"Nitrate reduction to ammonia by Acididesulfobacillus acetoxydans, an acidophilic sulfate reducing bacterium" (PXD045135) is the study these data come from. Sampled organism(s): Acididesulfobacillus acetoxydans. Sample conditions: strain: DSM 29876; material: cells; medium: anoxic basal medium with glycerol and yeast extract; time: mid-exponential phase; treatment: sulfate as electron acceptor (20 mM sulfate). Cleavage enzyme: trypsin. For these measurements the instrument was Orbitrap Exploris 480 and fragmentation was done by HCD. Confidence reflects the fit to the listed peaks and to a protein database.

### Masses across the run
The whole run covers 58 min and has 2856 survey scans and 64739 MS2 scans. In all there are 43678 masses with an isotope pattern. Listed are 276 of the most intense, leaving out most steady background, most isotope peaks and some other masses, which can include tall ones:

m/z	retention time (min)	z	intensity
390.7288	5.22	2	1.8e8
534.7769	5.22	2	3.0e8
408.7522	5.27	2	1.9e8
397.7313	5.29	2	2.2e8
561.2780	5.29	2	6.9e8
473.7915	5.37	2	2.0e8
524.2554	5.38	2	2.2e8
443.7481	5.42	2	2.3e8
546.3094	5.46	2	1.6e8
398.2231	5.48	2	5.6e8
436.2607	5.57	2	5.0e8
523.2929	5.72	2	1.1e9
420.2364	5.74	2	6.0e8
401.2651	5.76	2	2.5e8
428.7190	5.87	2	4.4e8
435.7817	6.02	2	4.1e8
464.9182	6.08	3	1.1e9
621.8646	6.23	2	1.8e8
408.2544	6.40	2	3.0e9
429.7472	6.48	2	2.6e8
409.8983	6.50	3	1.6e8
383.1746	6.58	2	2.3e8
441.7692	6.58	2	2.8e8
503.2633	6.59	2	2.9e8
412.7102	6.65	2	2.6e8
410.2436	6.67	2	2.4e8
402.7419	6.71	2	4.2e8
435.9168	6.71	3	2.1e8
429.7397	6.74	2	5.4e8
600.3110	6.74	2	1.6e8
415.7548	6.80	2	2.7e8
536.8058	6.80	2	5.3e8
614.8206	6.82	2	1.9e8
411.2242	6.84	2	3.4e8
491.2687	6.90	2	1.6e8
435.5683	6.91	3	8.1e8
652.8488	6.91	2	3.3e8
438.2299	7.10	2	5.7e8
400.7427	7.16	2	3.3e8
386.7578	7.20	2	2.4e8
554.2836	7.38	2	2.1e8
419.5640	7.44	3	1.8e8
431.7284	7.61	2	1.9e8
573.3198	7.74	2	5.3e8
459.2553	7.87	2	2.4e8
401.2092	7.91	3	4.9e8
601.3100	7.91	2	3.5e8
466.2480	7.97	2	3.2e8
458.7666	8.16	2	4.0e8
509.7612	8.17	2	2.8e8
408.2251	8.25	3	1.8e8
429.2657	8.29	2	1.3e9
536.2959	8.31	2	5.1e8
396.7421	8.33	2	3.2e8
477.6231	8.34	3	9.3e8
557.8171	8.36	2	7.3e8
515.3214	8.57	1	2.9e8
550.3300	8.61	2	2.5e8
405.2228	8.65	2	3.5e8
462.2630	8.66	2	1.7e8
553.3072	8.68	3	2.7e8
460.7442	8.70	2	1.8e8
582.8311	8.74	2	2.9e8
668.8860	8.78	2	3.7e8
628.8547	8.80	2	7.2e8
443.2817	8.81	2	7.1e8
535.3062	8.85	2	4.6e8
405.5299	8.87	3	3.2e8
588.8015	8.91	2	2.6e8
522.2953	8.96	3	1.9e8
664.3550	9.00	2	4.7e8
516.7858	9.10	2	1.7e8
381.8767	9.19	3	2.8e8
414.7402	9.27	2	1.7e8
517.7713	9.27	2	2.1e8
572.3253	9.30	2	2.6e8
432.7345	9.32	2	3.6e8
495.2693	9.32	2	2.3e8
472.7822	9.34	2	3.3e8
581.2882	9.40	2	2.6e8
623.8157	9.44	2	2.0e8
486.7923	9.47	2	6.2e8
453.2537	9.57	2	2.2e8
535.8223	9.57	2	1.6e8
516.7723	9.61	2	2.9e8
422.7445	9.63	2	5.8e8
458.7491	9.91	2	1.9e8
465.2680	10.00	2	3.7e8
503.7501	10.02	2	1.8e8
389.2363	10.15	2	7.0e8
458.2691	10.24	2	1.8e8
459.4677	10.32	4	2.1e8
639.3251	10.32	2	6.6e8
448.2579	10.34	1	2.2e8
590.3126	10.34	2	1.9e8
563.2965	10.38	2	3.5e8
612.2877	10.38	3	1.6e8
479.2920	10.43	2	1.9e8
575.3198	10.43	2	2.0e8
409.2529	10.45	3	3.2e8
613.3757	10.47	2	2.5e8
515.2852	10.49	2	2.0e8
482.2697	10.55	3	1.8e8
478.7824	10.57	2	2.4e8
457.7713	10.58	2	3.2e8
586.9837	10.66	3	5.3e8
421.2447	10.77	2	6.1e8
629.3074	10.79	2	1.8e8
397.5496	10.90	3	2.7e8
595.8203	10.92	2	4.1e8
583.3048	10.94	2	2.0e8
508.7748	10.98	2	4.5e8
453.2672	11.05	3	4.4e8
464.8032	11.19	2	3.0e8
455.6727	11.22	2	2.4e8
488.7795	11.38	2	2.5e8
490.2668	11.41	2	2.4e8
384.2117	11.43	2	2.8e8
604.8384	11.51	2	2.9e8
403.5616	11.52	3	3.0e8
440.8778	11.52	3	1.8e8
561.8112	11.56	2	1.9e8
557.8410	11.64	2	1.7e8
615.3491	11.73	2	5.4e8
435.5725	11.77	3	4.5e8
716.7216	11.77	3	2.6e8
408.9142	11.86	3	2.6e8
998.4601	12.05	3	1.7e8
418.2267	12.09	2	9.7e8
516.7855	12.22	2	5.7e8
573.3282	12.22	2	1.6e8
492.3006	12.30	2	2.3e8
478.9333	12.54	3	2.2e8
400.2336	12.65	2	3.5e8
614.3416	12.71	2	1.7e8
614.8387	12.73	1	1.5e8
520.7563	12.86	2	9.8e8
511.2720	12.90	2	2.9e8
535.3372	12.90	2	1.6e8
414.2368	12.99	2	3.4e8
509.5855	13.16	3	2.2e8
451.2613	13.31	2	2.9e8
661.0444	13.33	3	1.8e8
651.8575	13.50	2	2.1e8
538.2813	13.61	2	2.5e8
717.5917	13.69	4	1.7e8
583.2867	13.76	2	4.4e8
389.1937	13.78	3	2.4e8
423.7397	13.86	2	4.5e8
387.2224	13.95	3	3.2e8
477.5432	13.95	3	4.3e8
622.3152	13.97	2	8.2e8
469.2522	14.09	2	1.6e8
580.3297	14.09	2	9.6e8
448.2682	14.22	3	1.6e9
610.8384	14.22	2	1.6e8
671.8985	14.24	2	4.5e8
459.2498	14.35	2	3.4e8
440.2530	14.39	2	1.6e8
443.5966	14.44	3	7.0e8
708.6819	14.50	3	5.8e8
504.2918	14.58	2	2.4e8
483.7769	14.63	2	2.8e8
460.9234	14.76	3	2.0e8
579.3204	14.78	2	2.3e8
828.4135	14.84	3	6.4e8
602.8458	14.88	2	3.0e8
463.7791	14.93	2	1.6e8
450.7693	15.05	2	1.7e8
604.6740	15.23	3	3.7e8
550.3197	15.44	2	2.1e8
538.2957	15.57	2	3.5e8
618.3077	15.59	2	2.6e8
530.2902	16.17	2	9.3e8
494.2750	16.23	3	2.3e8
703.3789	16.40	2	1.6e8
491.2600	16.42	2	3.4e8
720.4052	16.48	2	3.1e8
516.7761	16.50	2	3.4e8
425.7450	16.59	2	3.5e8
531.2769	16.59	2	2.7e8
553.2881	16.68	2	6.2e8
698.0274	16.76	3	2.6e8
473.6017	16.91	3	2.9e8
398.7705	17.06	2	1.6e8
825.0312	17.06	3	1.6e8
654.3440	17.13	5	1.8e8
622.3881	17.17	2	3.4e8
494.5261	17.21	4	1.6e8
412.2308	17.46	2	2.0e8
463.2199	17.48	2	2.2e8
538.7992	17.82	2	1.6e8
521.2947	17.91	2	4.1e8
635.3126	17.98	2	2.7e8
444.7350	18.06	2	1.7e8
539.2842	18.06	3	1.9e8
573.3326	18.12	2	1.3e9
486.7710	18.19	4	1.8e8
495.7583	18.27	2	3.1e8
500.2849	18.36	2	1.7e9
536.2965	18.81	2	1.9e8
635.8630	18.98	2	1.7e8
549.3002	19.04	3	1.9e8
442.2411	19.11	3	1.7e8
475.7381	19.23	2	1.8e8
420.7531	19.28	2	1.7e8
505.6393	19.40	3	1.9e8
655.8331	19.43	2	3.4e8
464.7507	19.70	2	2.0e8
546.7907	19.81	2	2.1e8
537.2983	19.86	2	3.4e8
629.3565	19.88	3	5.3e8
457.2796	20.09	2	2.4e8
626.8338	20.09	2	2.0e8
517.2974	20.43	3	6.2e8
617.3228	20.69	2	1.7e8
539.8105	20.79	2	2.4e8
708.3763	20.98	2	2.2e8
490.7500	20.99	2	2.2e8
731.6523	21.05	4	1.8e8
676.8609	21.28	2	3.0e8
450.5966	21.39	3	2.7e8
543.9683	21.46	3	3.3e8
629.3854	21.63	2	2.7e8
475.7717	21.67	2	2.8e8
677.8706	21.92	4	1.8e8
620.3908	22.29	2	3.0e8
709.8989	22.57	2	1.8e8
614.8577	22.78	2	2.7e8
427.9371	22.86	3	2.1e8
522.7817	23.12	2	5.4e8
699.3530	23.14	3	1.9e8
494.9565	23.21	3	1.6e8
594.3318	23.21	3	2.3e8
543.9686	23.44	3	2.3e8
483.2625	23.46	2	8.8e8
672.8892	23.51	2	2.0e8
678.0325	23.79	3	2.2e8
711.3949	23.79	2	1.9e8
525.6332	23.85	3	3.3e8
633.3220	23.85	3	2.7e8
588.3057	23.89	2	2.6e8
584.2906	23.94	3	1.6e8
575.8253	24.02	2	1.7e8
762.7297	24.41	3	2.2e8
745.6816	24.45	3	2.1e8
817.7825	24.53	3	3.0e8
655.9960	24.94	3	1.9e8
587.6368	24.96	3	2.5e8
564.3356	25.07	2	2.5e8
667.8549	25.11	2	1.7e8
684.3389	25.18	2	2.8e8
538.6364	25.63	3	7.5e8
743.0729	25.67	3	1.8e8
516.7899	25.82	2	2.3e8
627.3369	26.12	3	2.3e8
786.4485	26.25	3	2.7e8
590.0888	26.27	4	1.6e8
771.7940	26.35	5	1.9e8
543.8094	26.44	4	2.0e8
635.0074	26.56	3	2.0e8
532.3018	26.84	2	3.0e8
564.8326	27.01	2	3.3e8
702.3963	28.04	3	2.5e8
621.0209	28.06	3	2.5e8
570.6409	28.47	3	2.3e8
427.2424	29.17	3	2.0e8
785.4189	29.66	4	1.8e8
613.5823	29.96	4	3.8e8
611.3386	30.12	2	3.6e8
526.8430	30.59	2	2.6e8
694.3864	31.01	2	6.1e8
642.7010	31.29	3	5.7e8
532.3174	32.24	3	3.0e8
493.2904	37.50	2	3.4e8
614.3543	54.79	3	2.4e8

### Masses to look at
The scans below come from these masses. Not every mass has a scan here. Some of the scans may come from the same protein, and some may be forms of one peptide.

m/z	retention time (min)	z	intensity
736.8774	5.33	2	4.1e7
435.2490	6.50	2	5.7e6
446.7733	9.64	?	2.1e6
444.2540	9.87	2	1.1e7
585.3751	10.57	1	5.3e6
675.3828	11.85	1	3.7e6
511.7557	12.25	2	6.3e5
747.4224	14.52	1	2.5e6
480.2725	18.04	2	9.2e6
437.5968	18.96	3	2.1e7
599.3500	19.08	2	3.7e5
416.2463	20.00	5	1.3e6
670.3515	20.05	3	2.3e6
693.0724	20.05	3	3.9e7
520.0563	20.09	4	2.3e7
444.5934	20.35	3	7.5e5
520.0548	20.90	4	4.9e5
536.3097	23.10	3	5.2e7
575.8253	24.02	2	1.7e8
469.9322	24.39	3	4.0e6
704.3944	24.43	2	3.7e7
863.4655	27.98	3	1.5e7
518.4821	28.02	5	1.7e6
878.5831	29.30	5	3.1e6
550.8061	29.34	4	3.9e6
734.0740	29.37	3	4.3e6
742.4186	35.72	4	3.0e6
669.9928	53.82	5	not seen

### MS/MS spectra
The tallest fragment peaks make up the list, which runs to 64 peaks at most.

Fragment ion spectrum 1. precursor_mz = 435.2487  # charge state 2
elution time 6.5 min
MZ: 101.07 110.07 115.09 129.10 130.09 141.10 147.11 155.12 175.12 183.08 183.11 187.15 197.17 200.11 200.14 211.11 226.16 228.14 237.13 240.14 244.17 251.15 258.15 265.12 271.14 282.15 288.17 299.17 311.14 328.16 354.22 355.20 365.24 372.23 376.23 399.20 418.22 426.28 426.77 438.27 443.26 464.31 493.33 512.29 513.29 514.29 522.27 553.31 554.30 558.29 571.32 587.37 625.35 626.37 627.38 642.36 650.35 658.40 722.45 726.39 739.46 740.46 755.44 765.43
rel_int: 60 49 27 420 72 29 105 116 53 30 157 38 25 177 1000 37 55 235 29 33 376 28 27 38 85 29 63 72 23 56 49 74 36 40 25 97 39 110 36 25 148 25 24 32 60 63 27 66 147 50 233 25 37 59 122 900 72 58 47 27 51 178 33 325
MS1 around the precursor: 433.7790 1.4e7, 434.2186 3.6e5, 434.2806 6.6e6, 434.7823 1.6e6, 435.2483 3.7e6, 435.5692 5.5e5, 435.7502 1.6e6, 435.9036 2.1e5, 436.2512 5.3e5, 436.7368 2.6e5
Shortlist:
#1 NLAQAQPK - 99%
From: Pyruvate:ferredoxin oxidoreductase (DEACI_1074, A0A8S0WWS8)
Assignments:
  101.07 Imm-Q
  129.10 y1-H2O
  130.09 y1-NH3
  147.11 y1
  200.11 internal AQ
  200.14 a2
  211.11 b2-NH3
  226.16 y2-H2O
  228.14 b2
  244.17 y2
  271.14 internal AQA
  282.15 b3-NH3
  299.17 b3
  328.16 internal QAQ
  354.22 y3-H2O
  355.20 y3-NH3
  372.23 y3
  399.20 internal AQAQ
  443.26 y4
  554.30 y5-NH3
  571.32 y5
  642.36 y6

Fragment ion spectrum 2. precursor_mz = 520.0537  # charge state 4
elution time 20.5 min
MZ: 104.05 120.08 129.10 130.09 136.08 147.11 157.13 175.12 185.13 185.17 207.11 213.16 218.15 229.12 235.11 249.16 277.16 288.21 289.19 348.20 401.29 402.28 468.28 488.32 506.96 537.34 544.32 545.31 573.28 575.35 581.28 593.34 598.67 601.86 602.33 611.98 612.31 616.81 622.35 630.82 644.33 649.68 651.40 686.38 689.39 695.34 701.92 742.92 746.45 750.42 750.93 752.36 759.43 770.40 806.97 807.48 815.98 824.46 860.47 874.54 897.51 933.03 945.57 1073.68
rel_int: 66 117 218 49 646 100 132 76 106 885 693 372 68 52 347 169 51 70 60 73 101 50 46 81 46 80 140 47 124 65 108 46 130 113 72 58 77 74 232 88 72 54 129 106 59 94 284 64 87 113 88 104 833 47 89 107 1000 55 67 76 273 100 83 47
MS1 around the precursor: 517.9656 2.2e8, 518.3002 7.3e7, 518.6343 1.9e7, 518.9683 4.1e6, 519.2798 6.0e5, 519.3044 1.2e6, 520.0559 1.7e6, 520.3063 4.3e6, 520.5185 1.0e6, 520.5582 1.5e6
Shortlist:
#1 VLAYLDTVEKAKSKEIAAK - 99%
From: MarR-type HTH domain (DEACI_0670, A0A8S0WW30)
Assignments:
  129.10 y1-H2O
  130.09 y1-NH3
  136.08 Imm-Y
  147.11 y1
  185.17 a2
  207.11 internal AY-CO
  213.16 b2
  218.15 y2
  229.12 internal LD
  235.11 internal AY
  249.16 internal YL-CO
  277.16 internal YL
  289.19 y3
  348.20 internal LAY
  402.28 y4
  468.28 y13(3+)
  537.34 y10(2+)
  544.32 y15(3+)
  593.34 y11-NH3(2+)
  598.67 y16(3+)
  601.86 y11(2+)
  602.33 b11(2+)
  622.35 y17(3+)
  651.40 y12(2+)
  701.92 y13(2+)
  746.45 y7
  750.42 y14-H2O(2+)
  759.43 y14(2+)
  806.97 y15-H2O(2+)
  807.48 y15-H2O(2+)+i
  815.98 y15(2+)
  874.54 y8
  897.51 y16(2+)
  933.03 y17(2+)
  945.57 y9
  1073.68 y10
Probable second peptide in the scan: MISREMREQVENSSLIR, 4+, precursor 520.27. Ions: y1 175.12, y2 288.21, y3 401.29, y4 488.32, y5 575.35, y6 689.39

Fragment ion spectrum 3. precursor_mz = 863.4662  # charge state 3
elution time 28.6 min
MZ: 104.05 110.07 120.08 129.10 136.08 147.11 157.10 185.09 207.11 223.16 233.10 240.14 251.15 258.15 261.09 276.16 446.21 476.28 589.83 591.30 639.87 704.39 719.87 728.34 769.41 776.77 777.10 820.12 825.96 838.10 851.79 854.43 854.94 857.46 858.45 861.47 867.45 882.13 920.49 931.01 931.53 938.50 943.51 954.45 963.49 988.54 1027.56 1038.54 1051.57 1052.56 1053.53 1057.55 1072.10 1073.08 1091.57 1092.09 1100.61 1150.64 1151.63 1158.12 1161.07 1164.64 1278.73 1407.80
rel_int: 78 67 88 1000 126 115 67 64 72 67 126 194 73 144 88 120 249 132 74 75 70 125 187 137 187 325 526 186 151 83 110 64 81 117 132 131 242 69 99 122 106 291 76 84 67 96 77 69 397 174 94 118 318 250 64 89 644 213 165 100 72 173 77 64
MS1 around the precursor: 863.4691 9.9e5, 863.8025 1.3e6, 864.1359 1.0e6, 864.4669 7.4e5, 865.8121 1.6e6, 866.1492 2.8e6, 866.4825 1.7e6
Shortlist:
#1 MEKGPANPEVKEKVLAYLDTVEK - 99%
From: MarR-type HTH domain (DEACI_0670, A0A8S0WW30)
Assignments:
  104.05 Imm-M
  129.10 y1-H2O
  136.08 Imm-Y
  147.11 y1
  233.10 a2
  258.15 y2-H2O
  261.09 b2
  276.16 y2
  446.21 b4
  476.28 y4
  591.30 y5
  639.87 y11(2+)
  704.39 y6
  719.87 b13(2+)
  728.34 b7
  769.41 b14(2+)
  776.77 y21(3+)
  777.10 y21(3+)+i
  825.96 b15(2+)
  857.46 precursor-H2O(3+)
  861.47 b16(2+)
  867.45 y7
  920.49 y8-H2O
  931.01 y16(2+)
  938.50 y8
  954.45 b9
  1051.57 y9
  1072.10 y19(2+)
  1092.09 y20-NH3(2+)
  1100.61 y20(2+)
  1150.64 y10
  1164.64 y21(2+)
  1278.73 y11
  1407.80 y12

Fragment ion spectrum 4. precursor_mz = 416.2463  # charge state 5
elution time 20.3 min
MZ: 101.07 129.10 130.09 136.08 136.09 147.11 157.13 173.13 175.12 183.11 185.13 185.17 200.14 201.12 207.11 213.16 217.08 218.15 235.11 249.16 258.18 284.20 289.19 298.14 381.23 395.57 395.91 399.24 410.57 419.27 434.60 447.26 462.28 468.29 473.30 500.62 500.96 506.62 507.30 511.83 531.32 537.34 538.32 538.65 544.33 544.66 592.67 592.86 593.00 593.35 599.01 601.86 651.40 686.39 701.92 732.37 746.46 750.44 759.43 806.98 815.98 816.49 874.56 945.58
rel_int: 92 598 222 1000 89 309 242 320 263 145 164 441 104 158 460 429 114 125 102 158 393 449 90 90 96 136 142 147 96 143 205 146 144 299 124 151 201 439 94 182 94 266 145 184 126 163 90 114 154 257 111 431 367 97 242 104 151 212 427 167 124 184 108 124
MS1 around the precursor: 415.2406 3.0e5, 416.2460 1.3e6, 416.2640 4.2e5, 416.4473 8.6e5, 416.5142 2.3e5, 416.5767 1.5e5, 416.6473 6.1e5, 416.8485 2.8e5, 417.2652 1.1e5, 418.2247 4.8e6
Same neutral mass as scan 2, in a different charge state and at about the same time. Recurring here: scan 2's y10(2+), y11(2+), y12(2+), y13(2+), y13(3+), y14(2+), y15(2+) and y15(3+).
Shortlist:
#1 VLAYLDTVEKAKSKEIAAK - 99%
From: MarR-type HTH domain (DEACI_0670, A0A8S0WW30)
Assignments:
  129.10 y1-H2O
  130.09 y1-NH3
  136.08 Imm-Y
  147.11 y1
  157.13 internal LA-CO
  185.13 internal LA
  185.17 a2
  200.14 y2-H2O
  201.12 y2-NH3
  207.11 internal AY-CO
  213.16 b2
  217.08 internal DT
  218.15 y2
  235.11 internal AY
  284.20 b3
  289.19 y3
  419.27 a4
  434.60 y12(3+)
  447.26 b4
  468.29 y13(3+)
  473.30 y9(2+)
  506.62 y14(3+)
  531.32 y5
  537.34 y10(2+)
  544.33 y15(3+)
  544.66 y15(3+)+i
  592.86 y11-H2O(2+)
  593.35 y11-NH3(2+)
  601.86 y11(2+)
  651.40 y12(2+)
  701.92 y13(2+)
  746.46 y7
  750.44 y14-H2O(2+)
  759.43 y14(2+)
  806.98 y15-H2O(2+)
  815.98 y15(2+)
  816.49 y15(2+)+i
  874.56 y8
  945.58 y9

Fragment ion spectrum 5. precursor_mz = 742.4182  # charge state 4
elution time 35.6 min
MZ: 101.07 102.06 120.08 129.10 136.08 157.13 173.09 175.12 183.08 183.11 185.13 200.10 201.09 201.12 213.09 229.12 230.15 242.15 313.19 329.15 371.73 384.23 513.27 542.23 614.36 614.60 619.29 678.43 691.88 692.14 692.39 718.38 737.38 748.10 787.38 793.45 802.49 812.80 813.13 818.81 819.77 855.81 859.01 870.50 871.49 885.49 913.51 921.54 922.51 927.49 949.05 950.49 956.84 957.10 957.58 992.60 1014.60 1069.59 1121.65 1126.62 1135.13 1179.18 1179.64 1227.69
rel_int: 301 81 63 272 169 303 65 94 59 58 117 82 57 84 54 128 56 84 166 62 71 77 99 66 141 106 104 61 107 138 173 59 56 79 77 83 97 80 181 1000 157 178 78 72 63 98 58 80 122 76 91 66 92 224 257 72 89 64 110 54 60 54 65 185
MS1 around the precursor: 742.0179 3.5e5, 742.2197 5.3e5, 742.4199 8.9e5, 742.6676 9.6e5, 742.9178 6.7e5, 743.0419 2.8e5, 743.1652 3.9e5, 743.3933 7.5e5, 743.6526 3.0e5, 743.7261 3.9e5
Shortlist:
#1 ALQAEPDTNNPVLKQILEAKDYLVKR - 99%
From: Pyruvate:ferredoxin oxidoreductase (DEACI_1074, A0A8S0WWS8)
Assignments:
  101.07 Imm-Q
  102.06 Imm-E
  136.08 Imm-Y
  157.13 a2
  173.09 internal AE-CO
  175.12 y1
  183.08 internal AE-H2O
  185.13 b2
  200.10 internal QA
  201.09 internal AE
  213.09 internal PD
  242.15 internal LQ
  313.19 b3
  329.15 internal QAE
  384.23 b4
  513.27 b5
  542.23 internal PDTNN
  678.43 y5
  737.38 b14-H2O(2+)
  748.10 y19(3+)
  793.45 y6
  802.49 y13(2+)
  818.81 y21(3+)
  859.01 y14(2+)
  885.49 y23(3+)
  921.54 y7
  957.10 y16(2+)
  992.60 y8
  1121.65 y9
  1179.18 y20(2+)
  1227.69 y21(2+)

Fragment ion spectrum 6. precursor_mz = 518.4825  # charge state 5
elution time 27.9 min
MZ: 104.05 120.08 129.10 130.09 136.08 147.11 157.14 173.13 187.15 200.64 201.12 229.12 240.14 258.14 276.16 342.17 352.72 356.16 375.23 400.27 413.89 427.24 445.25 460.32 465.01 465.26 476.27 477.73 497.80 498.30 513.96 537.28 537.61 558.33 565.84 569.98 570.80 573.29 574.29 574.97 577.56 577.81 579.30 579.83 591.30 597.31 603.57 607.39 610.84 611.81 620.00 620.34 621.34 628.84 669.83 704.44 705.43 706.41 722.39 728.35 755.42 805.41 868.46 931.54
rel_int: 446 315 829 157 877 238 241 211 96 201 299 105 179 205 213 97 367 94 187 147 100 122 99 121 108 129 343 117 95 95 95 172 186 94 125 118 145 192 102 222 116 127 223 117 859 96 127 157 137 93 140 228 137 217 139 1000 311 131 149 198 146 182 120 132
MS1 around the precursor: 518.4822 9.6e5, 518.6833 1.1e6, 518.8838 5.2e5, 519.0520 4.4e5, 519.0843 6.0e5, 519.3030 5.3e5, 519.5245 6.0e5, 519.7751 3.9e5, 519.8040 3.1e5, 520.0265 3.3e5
Same neutral mass as scan 3, in a different charge state. The peaks in common include that scan's b7, y1, y2, y4 and y5.
Shortlist:
#1 MEKGPANPEVKEKVLAYLDTVEK - 90%
From: MarR-type HTH domain (DEACI_0670, A0A8S0WW30)
Assignments:
  104.05 Imm-M
  129.10 y1-H2O
  130.09 y1-NH3
  136.08 Imm-Y
  147.11 y1
  258.14 y2-H2O
  276.16 y2
  356.16 b7-NH3(2+)
  375.23 y3
  476.27 y4
  477.73 b9(2+)
  573.29 y5-H2O
  574.29 y5-NH3
  591.30 y5
  728.35 b7

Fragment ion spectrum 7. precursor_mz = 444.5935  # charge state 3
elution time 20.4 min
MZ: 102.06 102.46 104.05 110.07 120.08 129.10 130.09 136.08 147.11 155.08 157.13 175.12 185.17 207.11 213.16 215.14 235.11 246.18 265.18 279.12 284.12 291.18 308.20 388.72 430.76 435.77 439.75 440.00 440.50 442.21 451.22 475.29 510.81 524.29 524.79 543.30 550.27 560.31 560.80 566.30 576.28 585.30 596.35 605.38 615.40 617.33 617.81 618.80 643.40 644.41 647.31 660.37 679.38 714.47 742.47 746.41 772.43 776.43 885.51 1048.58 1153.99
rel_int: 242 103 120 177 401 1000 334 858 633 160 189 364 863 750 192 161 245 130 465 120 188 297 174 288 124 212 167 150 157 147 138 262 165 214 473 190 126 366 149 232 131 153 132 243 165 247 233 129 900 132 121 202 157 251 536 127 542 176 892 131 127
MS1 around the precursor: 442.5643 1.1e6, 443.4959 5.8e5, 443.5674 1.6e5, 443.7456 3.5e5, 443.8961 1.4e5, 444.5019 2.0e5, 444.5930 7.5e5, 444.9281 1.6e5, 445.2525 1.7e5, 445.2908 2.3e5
Shortlist:
#1 VLAYLDT[Dehydrated]VEKAK - 50%
#2 VLAYLD[Dehydrated]TVEKAK - 40%
From: MarR-type HTH domain (DEACI_0670, A0A8S0WW30)
Assignments, assuming the first:
  102.06 Imm-E
  129.10 y1-H2O
  130.09 y1-NH3
  136.08 Imm-Y
  147.11 y1
  185.17 a2
  213.16 b2
  475.29 y4
  524.79 y9(2+)
  560.31 y10(2+)
  772.43 y7
  885.51 y8
  1048.58 y9

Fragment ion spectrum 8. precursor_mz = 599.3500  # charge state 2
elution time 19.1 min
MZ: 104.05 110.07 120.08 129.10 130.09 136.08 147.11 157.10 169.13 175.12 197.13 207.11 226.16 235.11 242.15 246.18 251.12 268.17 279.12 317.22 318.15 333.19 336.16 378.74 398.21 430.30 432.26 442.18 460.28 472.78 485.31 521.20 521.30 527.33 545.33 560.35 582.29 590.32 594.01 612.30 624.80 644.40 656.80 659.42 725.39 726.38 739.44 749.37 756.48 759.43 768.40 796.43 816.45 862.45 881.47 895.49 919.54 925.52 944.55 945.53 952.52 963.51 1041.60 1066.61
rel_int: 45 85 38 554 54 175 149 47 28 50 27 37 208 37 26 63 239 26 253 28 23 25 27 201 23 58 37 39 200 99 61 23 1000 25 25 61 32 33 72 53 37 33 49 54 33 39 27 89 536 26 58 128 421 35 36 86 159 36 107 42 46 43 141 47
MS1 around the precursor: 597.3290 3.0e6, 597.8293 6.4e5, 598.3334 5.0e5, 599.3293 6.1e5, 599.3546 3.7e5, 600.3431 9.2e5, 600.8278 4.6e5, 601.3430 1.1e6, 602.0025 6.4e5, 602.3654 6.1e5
Shortlist:
#1 GVPKGDVDLAVK - 99%
From: MarR-type HTH domain (DEACI_0670, A0A8S0WW30)
Assignments:
  129.10 a2
  130.09 y1-NH3
  147.11 y1
  157.10 b2
  169.13 internal VP-CO
  197.13 internal VP
  226.16 a3
  246.18 y2
  317.22 y3
  398.21 internal PKGD
  430.30 y4
  472.78 y9(2+)
  521.30 y10(2+)
  545.33 y5
  612.30 internal PKGDVD
  644.40 y6
  759.43 y7
  768.40 b8
  816.45 y8
  881.47 b9
  944.55 y9
  952.52 b10
  1041.60 y10

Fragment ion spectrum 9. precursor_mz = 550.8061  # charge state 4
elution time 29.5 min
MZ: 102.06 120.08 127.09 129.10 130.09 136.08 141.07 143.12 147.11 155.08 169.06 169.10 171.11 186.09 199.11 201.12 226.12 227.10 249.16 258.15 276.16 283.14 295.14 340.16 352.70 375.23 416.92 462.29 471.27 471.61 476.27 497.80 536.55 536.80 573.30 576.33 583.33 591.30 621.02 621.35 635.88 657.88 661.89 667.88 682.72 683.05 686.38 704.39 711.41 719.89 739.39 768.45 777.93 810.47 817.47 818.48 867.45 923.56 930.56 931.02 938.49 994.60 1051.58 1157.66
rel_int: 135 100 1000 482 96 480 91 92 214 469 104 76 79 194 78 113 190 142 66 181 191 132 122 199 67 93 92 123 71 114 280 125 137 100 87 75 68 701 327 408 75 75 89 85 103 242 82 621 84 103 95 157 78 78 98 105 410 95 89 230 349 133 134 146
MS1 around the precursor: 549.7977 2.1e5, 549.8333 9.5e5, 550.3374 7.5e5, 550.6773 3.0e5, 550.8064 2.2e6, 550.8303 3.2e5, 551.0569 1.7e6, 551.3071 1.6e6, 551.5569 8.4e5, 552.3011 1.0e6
Against scan 6, the neutral mass is about 388.18 Da lighter. The peaks in common include that scan's y1, y2, y3, y4 and y5. Shifted by that mass: that scan's b7 to 340.16 (b4 here).
Shortlist:
#1 GPANPEVKEKVLAYLDTVEK - 99%
From: MarR-type HTH domain (DEACI_0670, A0A8S0WW30)
Assignments:
  102.06 Imm-E
  127.09 a2
  129.10 y1-H2O
  130.09 y1-NH3
  136.08 Imm-Y
  147.11 y1
  155.08 b2
  169.10 internal PA
  186.09 internal AN
  199.11 internal PE-CO
  201.12 internal TV
  226.12 b3
  227.10 internal PE
  258.15 y2-H2O
  276.16 y2
  283.14 internal PAN
  340.16 b4
  352.70 y6(2+)
  375.23 y3
  476.27 y4
  536.55 y19(4+)
  536.80 y19(4+)+i
  591.30 y5
  621.02 y16(3+)
  621.35 y16(3+)+i
  682.72 y18(3+)
  683.05 y18(3+)+i
  686.38 y6-H2O
  704.39 y6
  711.41 internal PEVKEK
  768.45 y13(2+)
  867.45 y7
  931.02 y16(2+)
  938.49 y8
  1051.58 y9

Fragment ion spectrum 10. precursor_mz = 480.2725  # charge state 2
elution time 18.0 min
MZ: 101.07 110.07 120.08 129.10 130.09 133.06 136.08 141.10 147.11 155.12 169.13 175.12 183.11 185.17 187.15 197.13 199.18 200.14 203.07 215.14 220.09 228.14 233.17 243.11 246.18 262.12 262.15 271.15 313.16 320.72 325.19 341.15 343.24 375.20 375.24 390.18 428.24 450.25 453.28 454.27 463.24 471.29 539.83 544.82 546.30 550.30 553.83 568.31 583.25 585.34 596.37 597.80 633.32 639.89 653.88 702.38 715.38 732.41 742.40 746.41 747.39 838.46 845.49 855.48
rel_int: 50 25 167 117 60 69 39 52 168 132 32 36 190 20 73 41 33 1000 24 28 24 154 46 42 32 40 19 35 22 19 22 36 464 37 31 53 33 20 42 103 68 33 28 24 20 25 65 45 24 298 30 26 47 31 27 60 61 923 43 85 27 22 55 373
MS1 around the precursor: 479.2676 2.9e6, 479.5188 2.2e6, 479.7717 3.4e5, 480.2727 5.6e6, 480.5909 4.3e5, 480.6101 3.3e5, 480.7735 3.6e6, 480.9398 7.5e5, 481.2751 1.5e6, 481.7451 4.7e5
Shortlist:
#1 NLFNQPVK - 99%
From: Pyruvate:ferredoxin oxidoreductase (DEACI_1074, A0A8S0WWS8)
Assignments:
  101.07 Imm-Q
  120.08 Imm-F
  129.10 y1-H2O
  130.09 y1-NH3
  147.11 y1
  169.13 internal PV-CO
  197.13 internal PV
  200.14 a2
  228.14 b2
  243.11 internal NQ
  246.18 y2
  262.12 internal FN
  325.19 internal QPV
  343.24 y3
  375.20 b3
  390.18 internal FNQ
  453.28 y4-H2O
  454.27 y4-NH3
  471.29 y4
  568.31 y5-NH3
  585.34 y5
  715.38 y6-NH3
  732.41 y6
  845.49 y7

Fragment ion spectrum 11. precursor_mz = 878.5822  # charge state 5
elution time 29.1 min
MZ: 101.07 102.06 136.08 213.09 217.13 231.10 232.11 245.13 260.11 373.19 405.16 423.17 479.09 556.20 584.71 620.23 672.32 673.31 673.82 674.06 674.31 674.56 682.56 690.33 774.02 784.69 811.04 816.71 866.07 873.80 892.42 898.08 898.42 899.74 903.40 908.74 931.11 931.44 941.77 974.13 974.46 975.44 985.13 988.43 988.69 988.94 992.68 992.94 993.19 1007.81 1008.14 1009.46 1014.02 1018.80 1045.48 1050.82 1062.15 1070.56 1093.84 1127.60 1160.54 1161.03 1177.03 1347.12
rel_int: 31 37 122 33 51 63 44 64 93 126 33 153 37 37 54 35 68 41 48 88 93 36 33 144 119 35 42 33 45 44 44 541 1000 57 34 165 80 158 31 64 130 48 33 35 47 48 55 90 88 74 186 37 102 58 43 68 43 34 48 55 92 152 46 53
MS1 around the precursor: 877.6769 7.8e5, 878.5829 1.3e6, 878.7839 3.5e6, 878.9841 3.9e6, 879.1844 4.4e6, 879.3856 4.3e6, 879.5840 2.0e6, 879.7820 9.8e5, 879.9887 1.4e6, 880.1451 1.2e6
Shortlist: unidentified

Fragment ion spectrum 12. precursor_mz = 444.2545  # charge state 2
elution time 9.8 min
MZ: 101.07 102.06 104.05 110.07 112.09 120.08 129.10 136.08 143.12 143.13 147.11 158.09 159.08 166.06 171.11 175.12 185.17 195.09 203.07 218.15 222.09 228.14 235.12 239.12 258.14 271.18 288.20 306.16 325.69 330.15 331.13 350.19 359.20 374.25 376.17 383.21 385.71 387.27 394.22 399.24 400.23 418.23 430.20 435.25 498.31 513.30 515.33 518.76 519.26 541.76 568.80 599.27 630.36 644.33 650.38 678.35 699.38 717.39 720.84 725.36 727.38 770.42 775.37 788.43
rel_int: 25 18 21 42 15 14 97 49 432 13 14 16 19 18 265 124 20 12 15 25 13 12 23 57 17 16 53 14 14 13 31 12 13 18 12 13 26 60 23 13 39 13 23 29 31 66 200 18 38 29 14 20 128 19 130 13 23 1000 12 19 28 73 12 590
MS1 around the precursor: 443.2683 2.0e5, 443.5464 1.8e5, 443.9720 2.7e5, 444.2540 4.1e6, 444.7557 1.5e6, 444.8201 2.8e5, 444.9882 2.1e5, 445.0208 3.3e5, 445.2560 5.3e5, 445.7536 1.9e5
Shortlist:
#1 VASDQVLR - 99%
From: Pyruvate:ferredoxin oxidoreductase (DEACI_1074, A0A8S0WWS8)
Assignments:
  101.07 Imm-Q
  112.09 Imm-R-NH3
  143.12 a2
  158.09 y1-NH3
  159.08 internal AS
  171.11 b2
  175.12 y1
  203.07 internal SD
  228.14 internal QV
  258.14 b3
  271.18 y2-NH3
  288.20 y2
  331.13 internal SDQ
  350.19 y6-H2O(2+)
  359.20 y6(2+)
  385.71 y7-H2O(2+)
  387.27 y3
  430.20 internal SDQV
  435.25 precursor-H2O(2+)
  498.31 y4-NH3
  515.33 y4
  630.36 y5
  699.38 y6-H2O
  717.39 y6
  770.42 y7-H2O
  788.43 y7

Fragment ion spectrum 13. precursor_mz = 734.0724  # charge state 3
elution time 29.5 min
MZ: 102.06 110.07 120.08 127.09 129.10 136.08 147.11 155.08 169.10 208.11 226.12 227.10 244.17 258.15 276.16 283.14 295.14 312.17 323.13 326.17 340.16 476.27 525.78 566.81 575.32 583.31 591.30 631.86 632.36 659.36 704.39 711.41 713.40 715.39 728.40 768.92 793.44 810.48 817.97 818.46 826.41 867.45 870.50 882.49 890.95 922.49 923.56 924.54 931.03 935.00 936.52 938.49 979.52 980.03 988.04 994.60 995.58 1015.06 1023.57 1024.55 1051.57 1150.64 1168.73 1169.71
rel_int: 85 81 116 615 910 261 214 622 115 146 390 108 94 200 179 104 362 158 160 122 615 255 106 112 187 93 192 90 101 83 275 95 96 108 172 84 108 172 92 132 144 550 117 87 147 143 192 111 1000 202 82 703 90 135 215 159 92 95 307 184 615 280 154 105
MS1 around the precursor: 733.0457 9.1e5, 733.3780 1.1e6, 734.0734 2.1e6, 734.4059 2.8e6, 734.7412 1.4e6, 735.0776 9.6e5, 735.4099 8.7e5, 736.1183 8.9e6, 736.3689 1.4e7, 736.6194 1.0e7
The same neutral mass as scan 9, in a different charge state and at about the same time. The peaks in common include that scan's y2, y4, y5, y6, y7, y8, y9 and y16(2+).
Shortlist:
#1 GPANPEVKEKVLAYLDTVEK - 99%
From: MarR-type HTH domain (DEACI_0670, A0A8S0WW30)
Assignments:
  102.06 Imm-E
  127.09 a2
  129.10 y1-H2O
  136.08 Imm-Y
  147.11 y1
  155.08 b2
  169.10 internal PA
  208.11 b3-H2O
  226.12 b3
  227.10 internal PE
  258.15 y2-H2O
  276.16 y2
  283.14 internal PAN
  312.17 a4
  323.13 b4-NH3
  326.17 internal PEV
  340.16 b4
  476.27 y4
  525.78 b10(2+)
  566.81 b11-NH3(2+)
  575.32 b11(2+)
  583.31 internal PEVKE
  591.30 y5
  631.86 b12(2+)
  632.36 b12(2+)+i
  704.39 y6
  711.41 internal PEVKEK
  728.40 precursor-NH3(3+)
  817.97 y14(2+)
  867.45 y7
  882.49 y15(2+)
  931.03 y16(2+)
  938.49 y8
  979.52 y17-NH3(2+)
  980.03 y17-NH3(2+)+i
  988.04 y17(2+)
  1015.06 y18-NH3(2+)
  1023.57 y18(2+)
  1051.57 y9
  1150.64 y10

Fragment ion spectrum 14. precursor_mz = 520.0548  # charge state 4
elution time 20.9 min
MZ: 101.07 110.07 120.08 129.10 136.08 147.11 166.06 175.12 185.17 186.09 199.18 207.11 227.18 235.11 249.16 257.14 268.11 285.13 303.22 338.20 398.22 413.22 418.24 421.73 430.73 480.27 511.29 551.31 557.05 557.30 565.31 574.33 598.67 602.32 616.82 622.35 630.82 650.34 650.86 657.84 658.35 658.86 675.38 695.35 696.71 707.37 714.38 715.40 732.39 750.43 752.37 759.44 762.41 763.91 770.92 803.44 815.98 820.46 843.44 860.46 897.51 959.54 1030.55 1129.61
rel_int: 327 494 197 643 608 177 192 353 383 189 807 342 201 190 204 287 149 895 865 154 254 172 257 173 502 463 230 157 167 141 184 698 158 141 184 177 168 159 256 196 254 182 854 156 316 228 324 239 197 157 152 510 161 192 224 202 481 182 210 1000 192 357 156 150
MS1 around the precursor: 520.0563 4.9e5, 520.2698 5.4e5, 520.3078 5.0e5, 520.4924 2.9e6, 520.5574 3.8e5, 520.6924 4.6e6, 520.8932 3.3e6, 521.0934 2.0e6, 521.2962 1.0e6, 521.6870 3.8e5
The same precursor as scan 2 and at about the same time. Recurring here: that scan's y1, y14(2+), y15(2+), y16(2+), y16(3+) and y17(3+).
Shortlist:
#1 VLAYLDTVEKAKSKEIAAK - 90%
From: MarR-type HTH domain (DEACI_0670, A0A8S0WW30)
Assignments:
  129.10 y1-H2O
  136.08 Imm-Y
  147.11 y1
  185.17 a2
  598.67 y16(3+)
  622.35 y17(3+)
  675.38 b6
  750.43 y14-H2O(2+)
  759.44 y14(2+)
  815.98 y15(2+)
  897.51 y16(2+)
Probable second peptide in the scan: LLFHPQTGKLYGGQVVGQTGVDKR, 5+, precursor 520.49. Ions: y1 175.12, b2 227.18, y2 303.22, y3 418.24, y5 574.33, y7 803.44, y8 860.46, y9 959.54

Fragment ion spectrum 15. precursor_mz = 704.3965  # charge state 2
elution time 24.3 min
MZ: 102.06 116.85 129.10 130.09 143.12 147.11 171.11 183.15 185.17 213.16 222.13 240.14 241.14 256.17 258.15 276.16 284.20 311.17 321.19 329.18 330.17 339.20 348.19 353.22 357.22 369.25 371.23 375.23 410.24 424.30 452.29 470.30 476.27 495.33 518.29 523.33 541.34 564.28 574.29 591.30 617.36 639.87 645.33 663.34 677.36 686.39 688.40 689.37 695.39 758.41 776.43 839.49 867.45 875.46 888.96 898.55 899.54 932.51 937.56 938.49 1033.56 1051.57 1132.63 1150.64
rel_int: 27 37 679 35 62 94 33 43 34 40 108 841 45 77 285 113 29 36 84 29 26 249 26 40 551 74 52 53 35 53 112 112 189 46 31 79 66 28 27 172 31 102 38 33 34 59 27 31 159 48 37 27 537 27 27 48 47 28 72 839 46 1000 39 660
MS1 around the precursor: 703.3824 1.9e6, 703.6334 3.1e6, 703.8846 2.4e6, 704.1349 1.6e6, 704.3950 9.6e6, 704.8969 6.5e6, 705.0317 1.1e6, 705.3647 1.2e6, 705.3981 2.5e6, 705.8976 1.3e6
Relative to scan 9, this peptide measures about 792.42 Da lighter. Recurring here: that scan's y1, y2, y3, y4, y5, y7, y8 and y9.
Shortlist:
#1 EKVLAYLDTVEK - 99%
From: MarR-type HTH domain (DEACI_0670, A0A8S0WW30)
Assignments:
  102.06 a1
  129.10 y1-H2O
  130.09 y1-NH3
  147.11 y1
  185.17 internal VL-CO
  213.16 internal VL
  240.14 b2-H2O
  258.15 b2
  276.16 y2
  284.20 internal VLA
  330.17 internal LDT
  339.20 b3-H2O
  348.19 internal LAY
  357.22 b3
  375.23 y3
  452.29 b4-H2O
  470.30 b4
  476.27 y4
  523.33 b5-H2O
  541.34 b5
  591.30 y5
  639.87 y11(2+)
  686.39 b6-H2O
  695.39 precursor-H2O(2+)
  867.45 y7
  932.51 b8
  938.49 y8
  1033.56 b9
  1051.57 y9
  1132.63 b10
  1150.64 y10
Probable second peptide in the scan: GIVVREPSVVAMDMDNKAPLAVGDKAK, 4+, precursor 703.38. Ions: b2 171.11, b4 369.25, y7 688.40, y9 898.55, b9 937.56

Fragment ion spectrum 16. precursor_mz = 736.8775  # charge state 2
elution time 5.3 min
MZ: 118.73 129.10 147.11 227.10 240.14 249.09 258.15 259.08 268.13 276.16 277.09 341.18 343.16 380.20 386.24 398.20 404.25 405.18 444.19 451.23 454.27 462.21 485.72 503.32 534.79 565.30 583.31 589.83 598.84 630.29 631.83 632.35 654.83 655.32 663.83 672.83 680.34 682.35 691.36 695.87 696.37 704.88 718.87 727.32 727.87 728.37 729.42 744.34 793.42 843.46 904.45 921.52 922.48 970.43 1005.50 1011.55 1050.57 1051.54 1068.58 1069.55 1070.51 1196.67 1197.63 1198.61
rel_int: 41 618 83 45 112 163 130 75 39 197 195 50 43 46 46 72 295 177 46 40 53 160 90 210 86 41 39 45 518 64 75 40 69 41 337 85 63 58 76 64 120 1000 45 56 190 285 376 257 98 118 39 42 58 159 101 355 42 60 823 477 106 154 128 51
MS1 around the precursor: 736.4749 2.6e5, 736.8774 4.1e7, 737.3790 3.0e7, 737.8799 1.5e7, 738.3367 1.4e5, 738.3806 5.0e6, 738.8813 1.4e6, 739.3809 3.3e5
Shortlist:
#1 M[Oxidation]EKGPANPEVKEK - 99%
From: MarR-type HTH domain (DEACI_0670, A0A8S0WW30)
Assignments:
  129.10 y1-H2O
  147.11 y1
  227.10 internal PE
  249.09 a2
  258.15 y2-H2O
  259.08 b2-H2O
  276.16 y2
  277.09 b2
  341.18 b3-CH4SO
  380.20 internal PANP
  386.24 y3-H2O
  398.20 b4-CH4SO
  404.25 y3
  405.18 b3
  444.19 b4-H2O
  454.27 internal PEVK
  462.21 b4
  485.72 b9(2+)
  503.32 y4
  534.79 y10(2+)
  583.31 internal PEVKE
  589.83 y11-H2O(2+)
  598.84 y11(2+)
  630.29 b6
  663.83 b12(2+)
  680.34 b7-CH4SO
  704.88 precursor-CH4SO(2+)
  727.87 precursor-H2O(2+)
  728.37 precursor-NH3(2+)
  729.42 y6
  744.34 b7
  843.46 y7
  970.43 b9
  1005.50 b10-CH4SO
  1011.55 y9
  1050.57 y10-H2O
  1051.54 y10-NH3
  1068.58 y10
  1196.67 y11

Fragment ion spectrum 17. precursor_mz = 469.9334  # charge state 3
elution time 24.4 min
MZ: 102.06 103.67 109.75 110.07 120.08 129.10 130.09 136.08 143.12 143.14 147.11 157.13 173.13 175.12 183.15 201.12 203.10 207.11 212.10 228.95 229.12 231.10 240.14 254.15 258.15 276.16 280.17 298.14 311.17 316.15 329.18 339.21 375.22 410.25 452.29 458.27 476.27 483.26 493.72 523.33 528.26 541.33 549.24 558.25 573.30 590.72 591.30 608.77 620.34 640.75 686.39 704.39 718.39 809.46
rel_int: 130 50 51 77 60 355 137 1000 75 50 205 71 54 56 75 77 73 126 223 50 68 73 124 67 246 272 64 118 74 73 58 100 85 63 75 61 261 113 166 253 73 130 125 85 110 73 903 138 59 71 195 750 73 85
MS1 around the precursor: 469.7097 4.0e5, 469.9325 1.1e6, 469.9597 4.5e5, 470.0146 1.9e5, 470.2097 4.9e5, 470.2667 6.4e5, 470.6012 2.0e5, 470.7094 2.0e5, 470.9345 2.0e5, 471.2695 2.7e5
The same neutral mass as scan 15, at another charge and at about the same time. Recurring here: that scan's b2, b5, y1, y2, y3, y4 and y5.
Shortlist:
#1 EKVLAYLDTVEK - 99%
From: MarR-type HTH domain (DEACI_0670, A0A8S0WW30)
Assignments:
  102.06 a1
  129.10 y1-H2O
  130.09 y1-NH3
  136.08 Imm-Y
  147.11 y1
  173.13 internal TV-CO
  201.12 internal TV
  229.12 internal LD
  240.14 b2-H2O
  258.15 b2
  276.16 y2
  298.14 internal DTV-H2O
  316.15 internal DTV
  339.21 b3-H2O
  375.22 y3
  452.29 b4-H2O
  458.27 y4-H2O
  476.27 y4
  523.33 b5-H2O
  541.33 b5
  573.30 y5-H2O
  591.30 y5
  686.39 b6-H2O
  704.39 b6

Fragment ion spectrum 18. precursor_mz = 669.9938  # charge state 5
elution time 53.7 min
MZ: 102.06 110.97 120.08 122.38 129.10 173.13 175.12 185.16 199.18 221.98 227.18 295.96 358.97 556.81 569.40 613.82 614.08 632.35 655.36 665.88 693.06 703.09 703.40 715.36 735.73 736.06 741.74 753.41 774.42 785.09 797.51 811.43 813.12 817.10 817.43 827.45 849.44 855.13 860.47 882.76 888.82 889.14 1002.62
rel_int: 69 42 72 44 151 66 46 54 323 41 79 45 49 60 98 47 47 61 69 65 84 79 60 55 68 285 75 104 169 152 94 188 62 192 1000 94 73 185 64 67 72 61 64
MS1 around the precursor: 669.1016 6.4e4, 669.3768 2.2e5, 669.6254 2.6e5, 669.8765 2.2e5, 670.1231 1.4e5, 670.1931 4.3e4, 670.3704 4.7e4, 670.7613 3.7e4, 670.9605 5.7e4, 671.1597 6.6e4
Shortlist: no peptide assigned

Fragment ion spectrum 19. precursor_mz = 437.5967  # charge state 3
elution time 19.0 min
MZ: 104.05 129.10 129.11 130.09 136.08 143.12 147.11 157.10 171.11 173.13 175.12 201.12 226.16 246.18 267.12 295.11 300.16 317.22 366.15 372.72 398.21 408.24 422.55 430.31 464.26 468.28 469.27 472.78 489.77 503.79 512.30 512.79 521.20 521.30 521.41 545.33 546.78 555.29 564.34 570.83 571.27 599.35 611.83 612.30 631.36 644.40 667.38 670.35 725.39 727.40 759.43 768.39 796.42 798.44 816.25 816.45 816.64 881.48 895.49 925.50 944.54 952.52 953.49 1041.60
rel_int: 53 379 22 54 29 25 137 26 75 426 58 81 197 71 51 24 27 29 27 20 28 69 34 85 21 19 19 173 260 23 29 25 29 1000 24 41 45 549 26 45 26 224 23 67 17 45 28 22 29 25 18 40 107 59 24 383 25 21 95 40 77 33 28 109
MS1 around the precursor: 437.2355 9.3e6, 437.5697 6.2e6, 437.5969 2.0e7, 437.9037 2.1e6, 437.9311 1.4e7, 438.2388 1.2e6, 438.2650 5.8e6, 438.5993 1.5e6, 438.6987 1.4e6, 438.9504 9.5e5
Against scan 8, this peptide measures about 113.08 Da heavier. The peaks in common include that scan's y5, y6, y7, y8, y9, y9(2+), y10 and y10(2+). Moved by the same mass: scan 8's b8 to 881.48 (b9 here).
Shortlist:
#1 IGVPKGDVDLAVK - 99%
From: MarR-type HTH domain (DEACI_0670, A0A8S0WW30)
Assignments:
  129.10 y1-H2O
  130.09 y1-NH3
  143.12 a2
  147.11 y1
  157.10 internal GV
  171.11 b2
  226.16 internal PK
  246.18 y2
  300.16 internal DLA
  317.22 y3
  398.21 internal PKGD
  430.31 y4
  464.26 y9-NH3(2+)
  472.78 y9(2+)
  512.30 y10-H2O(2+)
  512.79 y10-NH3(2+)
  521.30 y10(2+)
  545.33 y5
  570.83 y11(2+)
  599.35 y12(2+)
  612.30 internal PKGDVD
  644.40 y6
  667.38 b7
  759.43 y7
  798.44 y8-H2O
  816.45 y8
  881.48 b9
  944.54 y9
  1041.60 y10

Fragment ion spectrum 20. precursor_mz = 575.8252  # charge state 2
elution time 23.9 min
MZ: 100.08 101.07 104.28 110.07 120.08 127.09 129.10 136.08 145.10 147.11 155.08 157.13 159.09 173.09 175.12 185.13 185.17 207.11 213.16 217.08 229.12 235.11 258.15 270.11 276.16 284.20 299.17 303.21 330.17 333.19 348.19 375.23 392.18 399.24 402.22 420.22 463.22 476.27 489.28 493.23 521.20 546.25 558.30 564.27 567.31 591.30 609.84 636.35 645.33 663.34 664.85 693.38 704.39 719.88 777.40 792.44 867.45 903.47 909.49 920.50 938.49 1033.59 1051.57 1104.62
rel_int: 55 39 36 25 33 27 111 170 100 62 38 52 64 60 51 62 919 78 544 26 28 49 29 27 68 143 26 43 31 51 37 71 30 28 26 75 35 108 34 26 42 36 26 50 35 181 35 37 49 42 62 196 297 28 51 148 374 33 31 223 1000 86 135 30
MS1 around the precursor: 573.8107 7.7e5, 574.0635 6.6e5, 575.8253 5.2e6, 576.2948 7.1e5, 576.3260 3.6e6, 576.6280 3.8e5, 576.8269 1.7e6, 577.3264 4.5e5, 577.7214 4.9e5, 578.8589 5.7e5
Compared with scan 17, the neutral mass is about 257.14 Da lighter. The peaks in common include that scan's y1, y2, y3, y4 and y5. Moved by the same mass: scan 17's b5 to 284.20 (b3 here).
Shortlist:
#1 VLAYLDTVEK - 99%
From: MarR-type HTH domain (DEACI_0670, A0A8S0WW30)
Assignments:
  129.10 y1-H2O
  136.08 Imm-Y
  147.11 y1
  157.13 internal LA-CO
  185.13 internal LA
  185.17 a2
  207.11 internal AY-CO
  213.16 b2
  217.08 internal DT
  229.12 internal LD
  235.11 internal AY
  258.15 y2-H2O
  276.16 y2
  284.20 b3
  330.17 internal LDT
  348.19 internal LAY
  375.23 y3
  392.18 internal YLD
  463.22 internal AYLD
  476.27 y4
  567.31 precursor-NH3(2+)
  591.30 y5
  704.39 y6
  867.45 y7
  938.49 y8
  1051.57 y9

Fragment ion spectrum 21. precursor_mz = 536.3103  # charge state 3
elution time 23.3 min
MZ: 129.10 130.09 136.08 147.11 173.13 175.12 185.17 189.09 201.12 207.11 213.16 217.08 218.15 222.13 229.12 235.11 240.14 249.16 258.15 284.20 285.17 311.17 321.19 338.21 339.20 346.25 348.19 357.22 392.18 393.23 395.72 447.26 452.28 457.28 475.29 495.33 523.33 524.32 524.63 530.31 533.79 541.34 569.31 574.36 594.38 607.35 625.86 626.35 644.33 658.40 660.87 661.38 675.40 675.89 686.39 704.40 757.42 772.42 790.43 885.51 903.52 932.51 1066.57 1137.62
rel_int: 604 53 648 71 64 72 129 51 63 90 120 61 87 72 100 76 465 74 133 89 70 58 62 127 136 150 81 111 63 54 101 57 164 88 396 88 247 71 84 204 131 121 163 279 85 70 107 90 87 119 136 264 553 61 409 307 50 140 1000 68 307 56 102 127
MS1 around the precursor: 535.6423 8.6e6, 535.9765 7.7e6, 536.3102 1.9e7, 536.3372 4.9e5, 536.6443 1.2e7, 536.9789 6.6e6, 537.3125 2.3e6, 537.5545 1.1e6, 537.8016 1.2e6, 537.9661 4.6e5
Relative to scan 15, the neutral mass is about 199.13 Da heavier. Shared peaks include scan 15's b2, b3, b5, b8 and y1. Shifted by that mass: that scan's y2 to 475.29 (y4 here), y3 to 574.36 (y5 here), y4 to 675.40 (y6 here), y5 to 790.43 (y7 here), y7 to 1066.57 (y9 here).
Shortlist:
#1 EKVLAYLDTVEKAK - 99%
From: MarR-type HTH domain (DEACI_0670, A0A8S0WW30)
Assignments:
  129.10 y1-H2O
  130.09 y1-NH3
  136.08 Imm-Y
  147.11 y1
  185.17 internal VL-CO
  189.09 internal DT-CO
  201.12 y2-NH3
  207.11 internal AY-CO
  213.16 internal VL
  217.08 internal DT
  218.15 y2
  229.12 internal LD
  235.11 internal AY
  240.14 b2-H2O
  258.15 b2
  284.20 internal VLA
  338.21 y6(2+)
  339.20 b3-H2O
  346.25 y3
  348.19 internal LAY
  357.22 b3
  392.18 internal YLD
  395.72 y7(2+)
  447.26 internal VLAY
  457.28 y4-H2O
  475.29 y4
  523.33 b5-H2O
  524.32 b5-NH3
  530.31 precursor-H2O(3+)
  533.79 y9(2+)
  541.34 b5
  569.31 y10(2+)
  574.36 y5
  625.86 y11(2+)
  675.40 y6
  686.39 b6-H2O
  704.40 b6
  772.42 y7-H2O
  790.43 y7
  885.51 y8-H2O
  903.52 y8
  932.51 b8
  1066.57 y9
  1137.62 y10

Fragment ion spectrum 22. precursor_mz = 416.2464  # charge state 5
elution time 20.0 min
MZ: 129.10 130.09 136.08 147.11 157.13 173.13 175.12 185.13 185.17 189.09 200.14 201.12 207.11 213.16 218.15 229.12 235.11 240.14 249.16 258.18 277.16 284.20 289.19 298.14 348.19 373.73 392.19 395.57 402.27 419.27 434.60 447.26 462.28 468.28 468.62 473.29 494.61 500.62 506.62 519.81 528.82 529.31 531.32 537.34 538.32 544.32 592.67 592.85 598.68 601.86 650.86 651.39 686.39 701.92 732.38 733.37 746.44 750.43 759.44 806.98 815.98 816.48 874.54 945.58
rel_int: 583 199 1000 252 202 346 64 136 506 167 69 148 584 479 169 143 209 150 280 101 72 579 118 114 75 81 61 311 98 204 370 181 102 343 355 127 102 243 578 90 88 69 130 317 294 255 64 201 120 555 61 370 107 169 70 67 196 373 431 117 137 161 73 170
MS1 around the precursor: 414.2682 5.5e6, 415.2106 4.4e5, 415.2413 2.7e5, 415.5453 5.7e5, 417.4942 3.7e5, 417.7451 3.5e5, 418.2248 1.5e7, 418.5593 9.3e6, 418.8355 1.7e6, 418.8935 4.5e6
The same precursor as scan 4 and at about the same time. The peaks in common include that scan's y12(2+), y12(3+), y13(2+), y13(3+), y14(2+), y14(3+), y15(2+) and y15(3+).
Shortlist:
#1 VLAYLDTVEKAKSKEIAAK - 99%
From: MarR-type HTH domain (DEACI_0670, A0A8S0WW30)
Assignments:
  129.10 y1-H2O
  130.09 y1-NH3
  136.08 Imm-Y
  147.11 y1
  157.13 internal LA-CO
  185.13 internal LA
  185.17 a2
  200.14 y2-H2O
  201.12 y2-NH3
  207.11 internal AY-CO
  213.16 b2
  218.15 y2
  229.12 internal LD
  235.11 internal AY
  249.16 internal YL-CO
  277.16 internal YL
  284.20 b3
  289.19 y3
  348.19 internal LAY
  373.73 y7(2+)
  392.19 internal YLD
  402.27 y4
  419.27 a4
  434.60 y12(3+)
  447.26 b4
  468.28 y13(3+)
  468.62 y13(3+)+i
  473.29 y9(2+)
  506.62 y14(3+)
  531.32 y5
  537.34 y10(2+)
  544.32 y15(3+)
  592.85 y11-H2O(2+)
  598.68 y16(3+)
  601.86 y11(2+)
  651.39 y12(2+)
  701.92 y13(2+)
  746.44 y7
  750.43 y14-H2O(2+)
  759.44 y14(2+)
  806.98 y15-H2O(2+)
  815.98 y15(2+)
  816.48 y15(2+)+i
  874.54 y8
  945.58 y9

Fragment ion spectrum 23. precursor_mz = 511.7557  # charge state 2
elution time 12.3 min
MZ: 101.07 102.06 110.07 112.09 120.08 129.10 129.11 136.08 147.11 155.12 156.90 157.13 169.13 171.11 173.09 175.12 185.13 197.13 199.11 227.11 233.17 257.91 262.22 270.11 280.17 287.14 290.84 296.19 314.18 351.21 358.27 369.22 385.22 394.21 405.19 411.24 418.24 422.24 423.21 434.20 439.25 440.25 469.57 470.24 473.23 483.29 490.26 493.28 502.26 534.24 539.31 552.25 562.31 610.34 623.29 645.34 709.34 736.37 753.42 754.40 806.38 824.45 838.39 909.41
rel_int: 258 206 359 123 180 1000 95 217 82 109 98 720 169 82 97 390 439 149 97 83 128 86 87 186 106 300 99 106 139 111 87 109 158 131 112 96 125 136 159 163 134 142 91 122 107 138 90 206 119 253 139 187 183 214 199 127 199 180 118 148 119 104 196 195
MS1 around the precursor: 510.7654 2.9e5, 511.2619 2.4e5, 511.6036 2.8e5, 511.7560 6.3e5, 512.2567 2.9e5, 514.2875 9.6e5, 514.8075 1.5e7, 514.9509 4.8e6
Shortlist:
#1 LAEM[Oxidation]KFPNG - 99%
From: Pyruvate:ferredoxin oxidoreductase (DEACI_1074, A0A8S0WWS8)
Assignments:
  102.06 Imm-E
  120.08 Imm-F
  157.13 a2
  185.13 b2
  270.11 y3-NH3
  287.14 y3
  314.18 b3
  423.21 internal M[Oxidation]KF
  434.20 y4
  552.25 internal EM[Oxidation]KF
  562.31 y5
  709.34 y6
  736.37 b6
  838.39 y7
  909.41 y8

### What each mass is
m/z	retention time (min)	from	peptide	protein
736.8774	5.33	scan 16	M[Oxidation]EKGPANPEVKEK	MarR-type HTH domain (A0A8S0WW30)
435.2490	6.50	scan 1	NLAQAQPK	Pyruvate:ferredoxin oxidoreductase (A0A8S0WWS8)
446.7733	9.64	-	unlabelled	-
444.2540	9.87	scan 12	VASDQVLR	Pyruvate:ferredoxin oxidoreductase (A0A8S0WWS8)
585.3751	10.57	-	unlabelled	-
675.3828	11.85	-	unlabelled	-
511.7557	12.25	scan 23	LAEM[Oxidation]KFPNG	Pyruvate:ferredoxin oxidoreductase (A0A8S0WWS8)
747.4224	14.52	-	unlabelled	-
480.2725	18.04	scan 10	NLFNQPVK	Pyruvate:ferredoxin oxidoreductase (A0A8S0WWS8)
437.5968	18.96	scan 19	IGVPKGDVDLAVK	MarR-type HTH domain (A0A8S0WW30)
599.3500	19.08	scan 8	GVPKGDVDLAVK	MarR-type HTH domain (A0A8S0WW30)
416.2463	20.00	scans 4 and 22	VLAYLDTVEKAKSKEIAAK	MarR-type HTH domain (A0A8S0WW30)
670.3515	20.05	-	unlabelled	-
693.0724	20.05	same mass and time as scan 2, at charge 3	VLAYLDTVEKAKSKEIAAK	MarR-type HTH domain (A0A8S0WW30)
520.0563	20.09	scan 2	VLAYLDTVEKAKSKEIAAK	MarR-type HTH domain (A0A8S0WW30)
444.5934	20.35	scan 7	VLAYLDT[Dehydrated]VEKAK (site uncertain)	MarR-type HTH domain (A0A8S0WW30)
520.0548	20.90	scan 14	VLAYLDTVEKAKSKEIAAK	MarR-type HTH domain (A0A8S0WW30)
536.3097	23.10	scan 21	EKVLAYLDTVEKAK	MarR-type HTH domain (A0A8S0WW30)
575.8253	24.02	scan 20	VLAYLDTVEK	MarR-type HTH domain (A0A8S0WW30)
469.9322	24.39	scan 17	EKVLAYLDTVEK	MarR-type HTH domain (A0A8S0WW30)
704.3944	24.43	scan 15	EKVLAYLDTVEK	MarR-type HTH domain (A0A8S0WW30)
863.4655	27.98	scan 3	MEKGPANPEVKEKVLAYLDTVEK	MarR-type HTH domain (A0A8S0WW30)
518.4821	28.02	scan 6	MEKGPANPEVKEKVLAYLDTVEK	MarR-type HTH domain (A0A8S0WW30)
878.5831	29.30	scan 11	unlabelled	-
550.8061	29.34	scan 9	GPANPEVKEKVLAYLDTVEK	MarR-type HTH domain (A0A8S0WW30)
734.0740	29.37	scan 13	GPANPEVKEKVLAYLDTVEK	MarR-type HTH domain (A0A8S0WW30)
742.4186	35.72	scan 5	ALQAEPDTNNPVLKQILEAKDYLVKR	Pyruvate:ferredoxin oxidoreductase (A0A8S0WWS8)
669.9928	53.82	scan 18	unlabelled	-

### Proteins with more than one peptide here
- Scans 1, 5, 10, 12 and 23: 5 peptides of Pyruvate:ferredoxin oxidoreductase (DEACI_1074, A0A8S0WWS8). These scans cover residues 50-57, 380-387, 927-960 and 1171-1179 of its 1179 residues.
- Scans 2, 3, 4, 6, 7, 8, 9, 13, 14, 15, 16, 17, 19, 20, 21 and 22: 10 peptides of MarR-type HTH domain (DEACI_0670, A0A8S0WW30). These scans cover residues 1-45 of its 73 residues.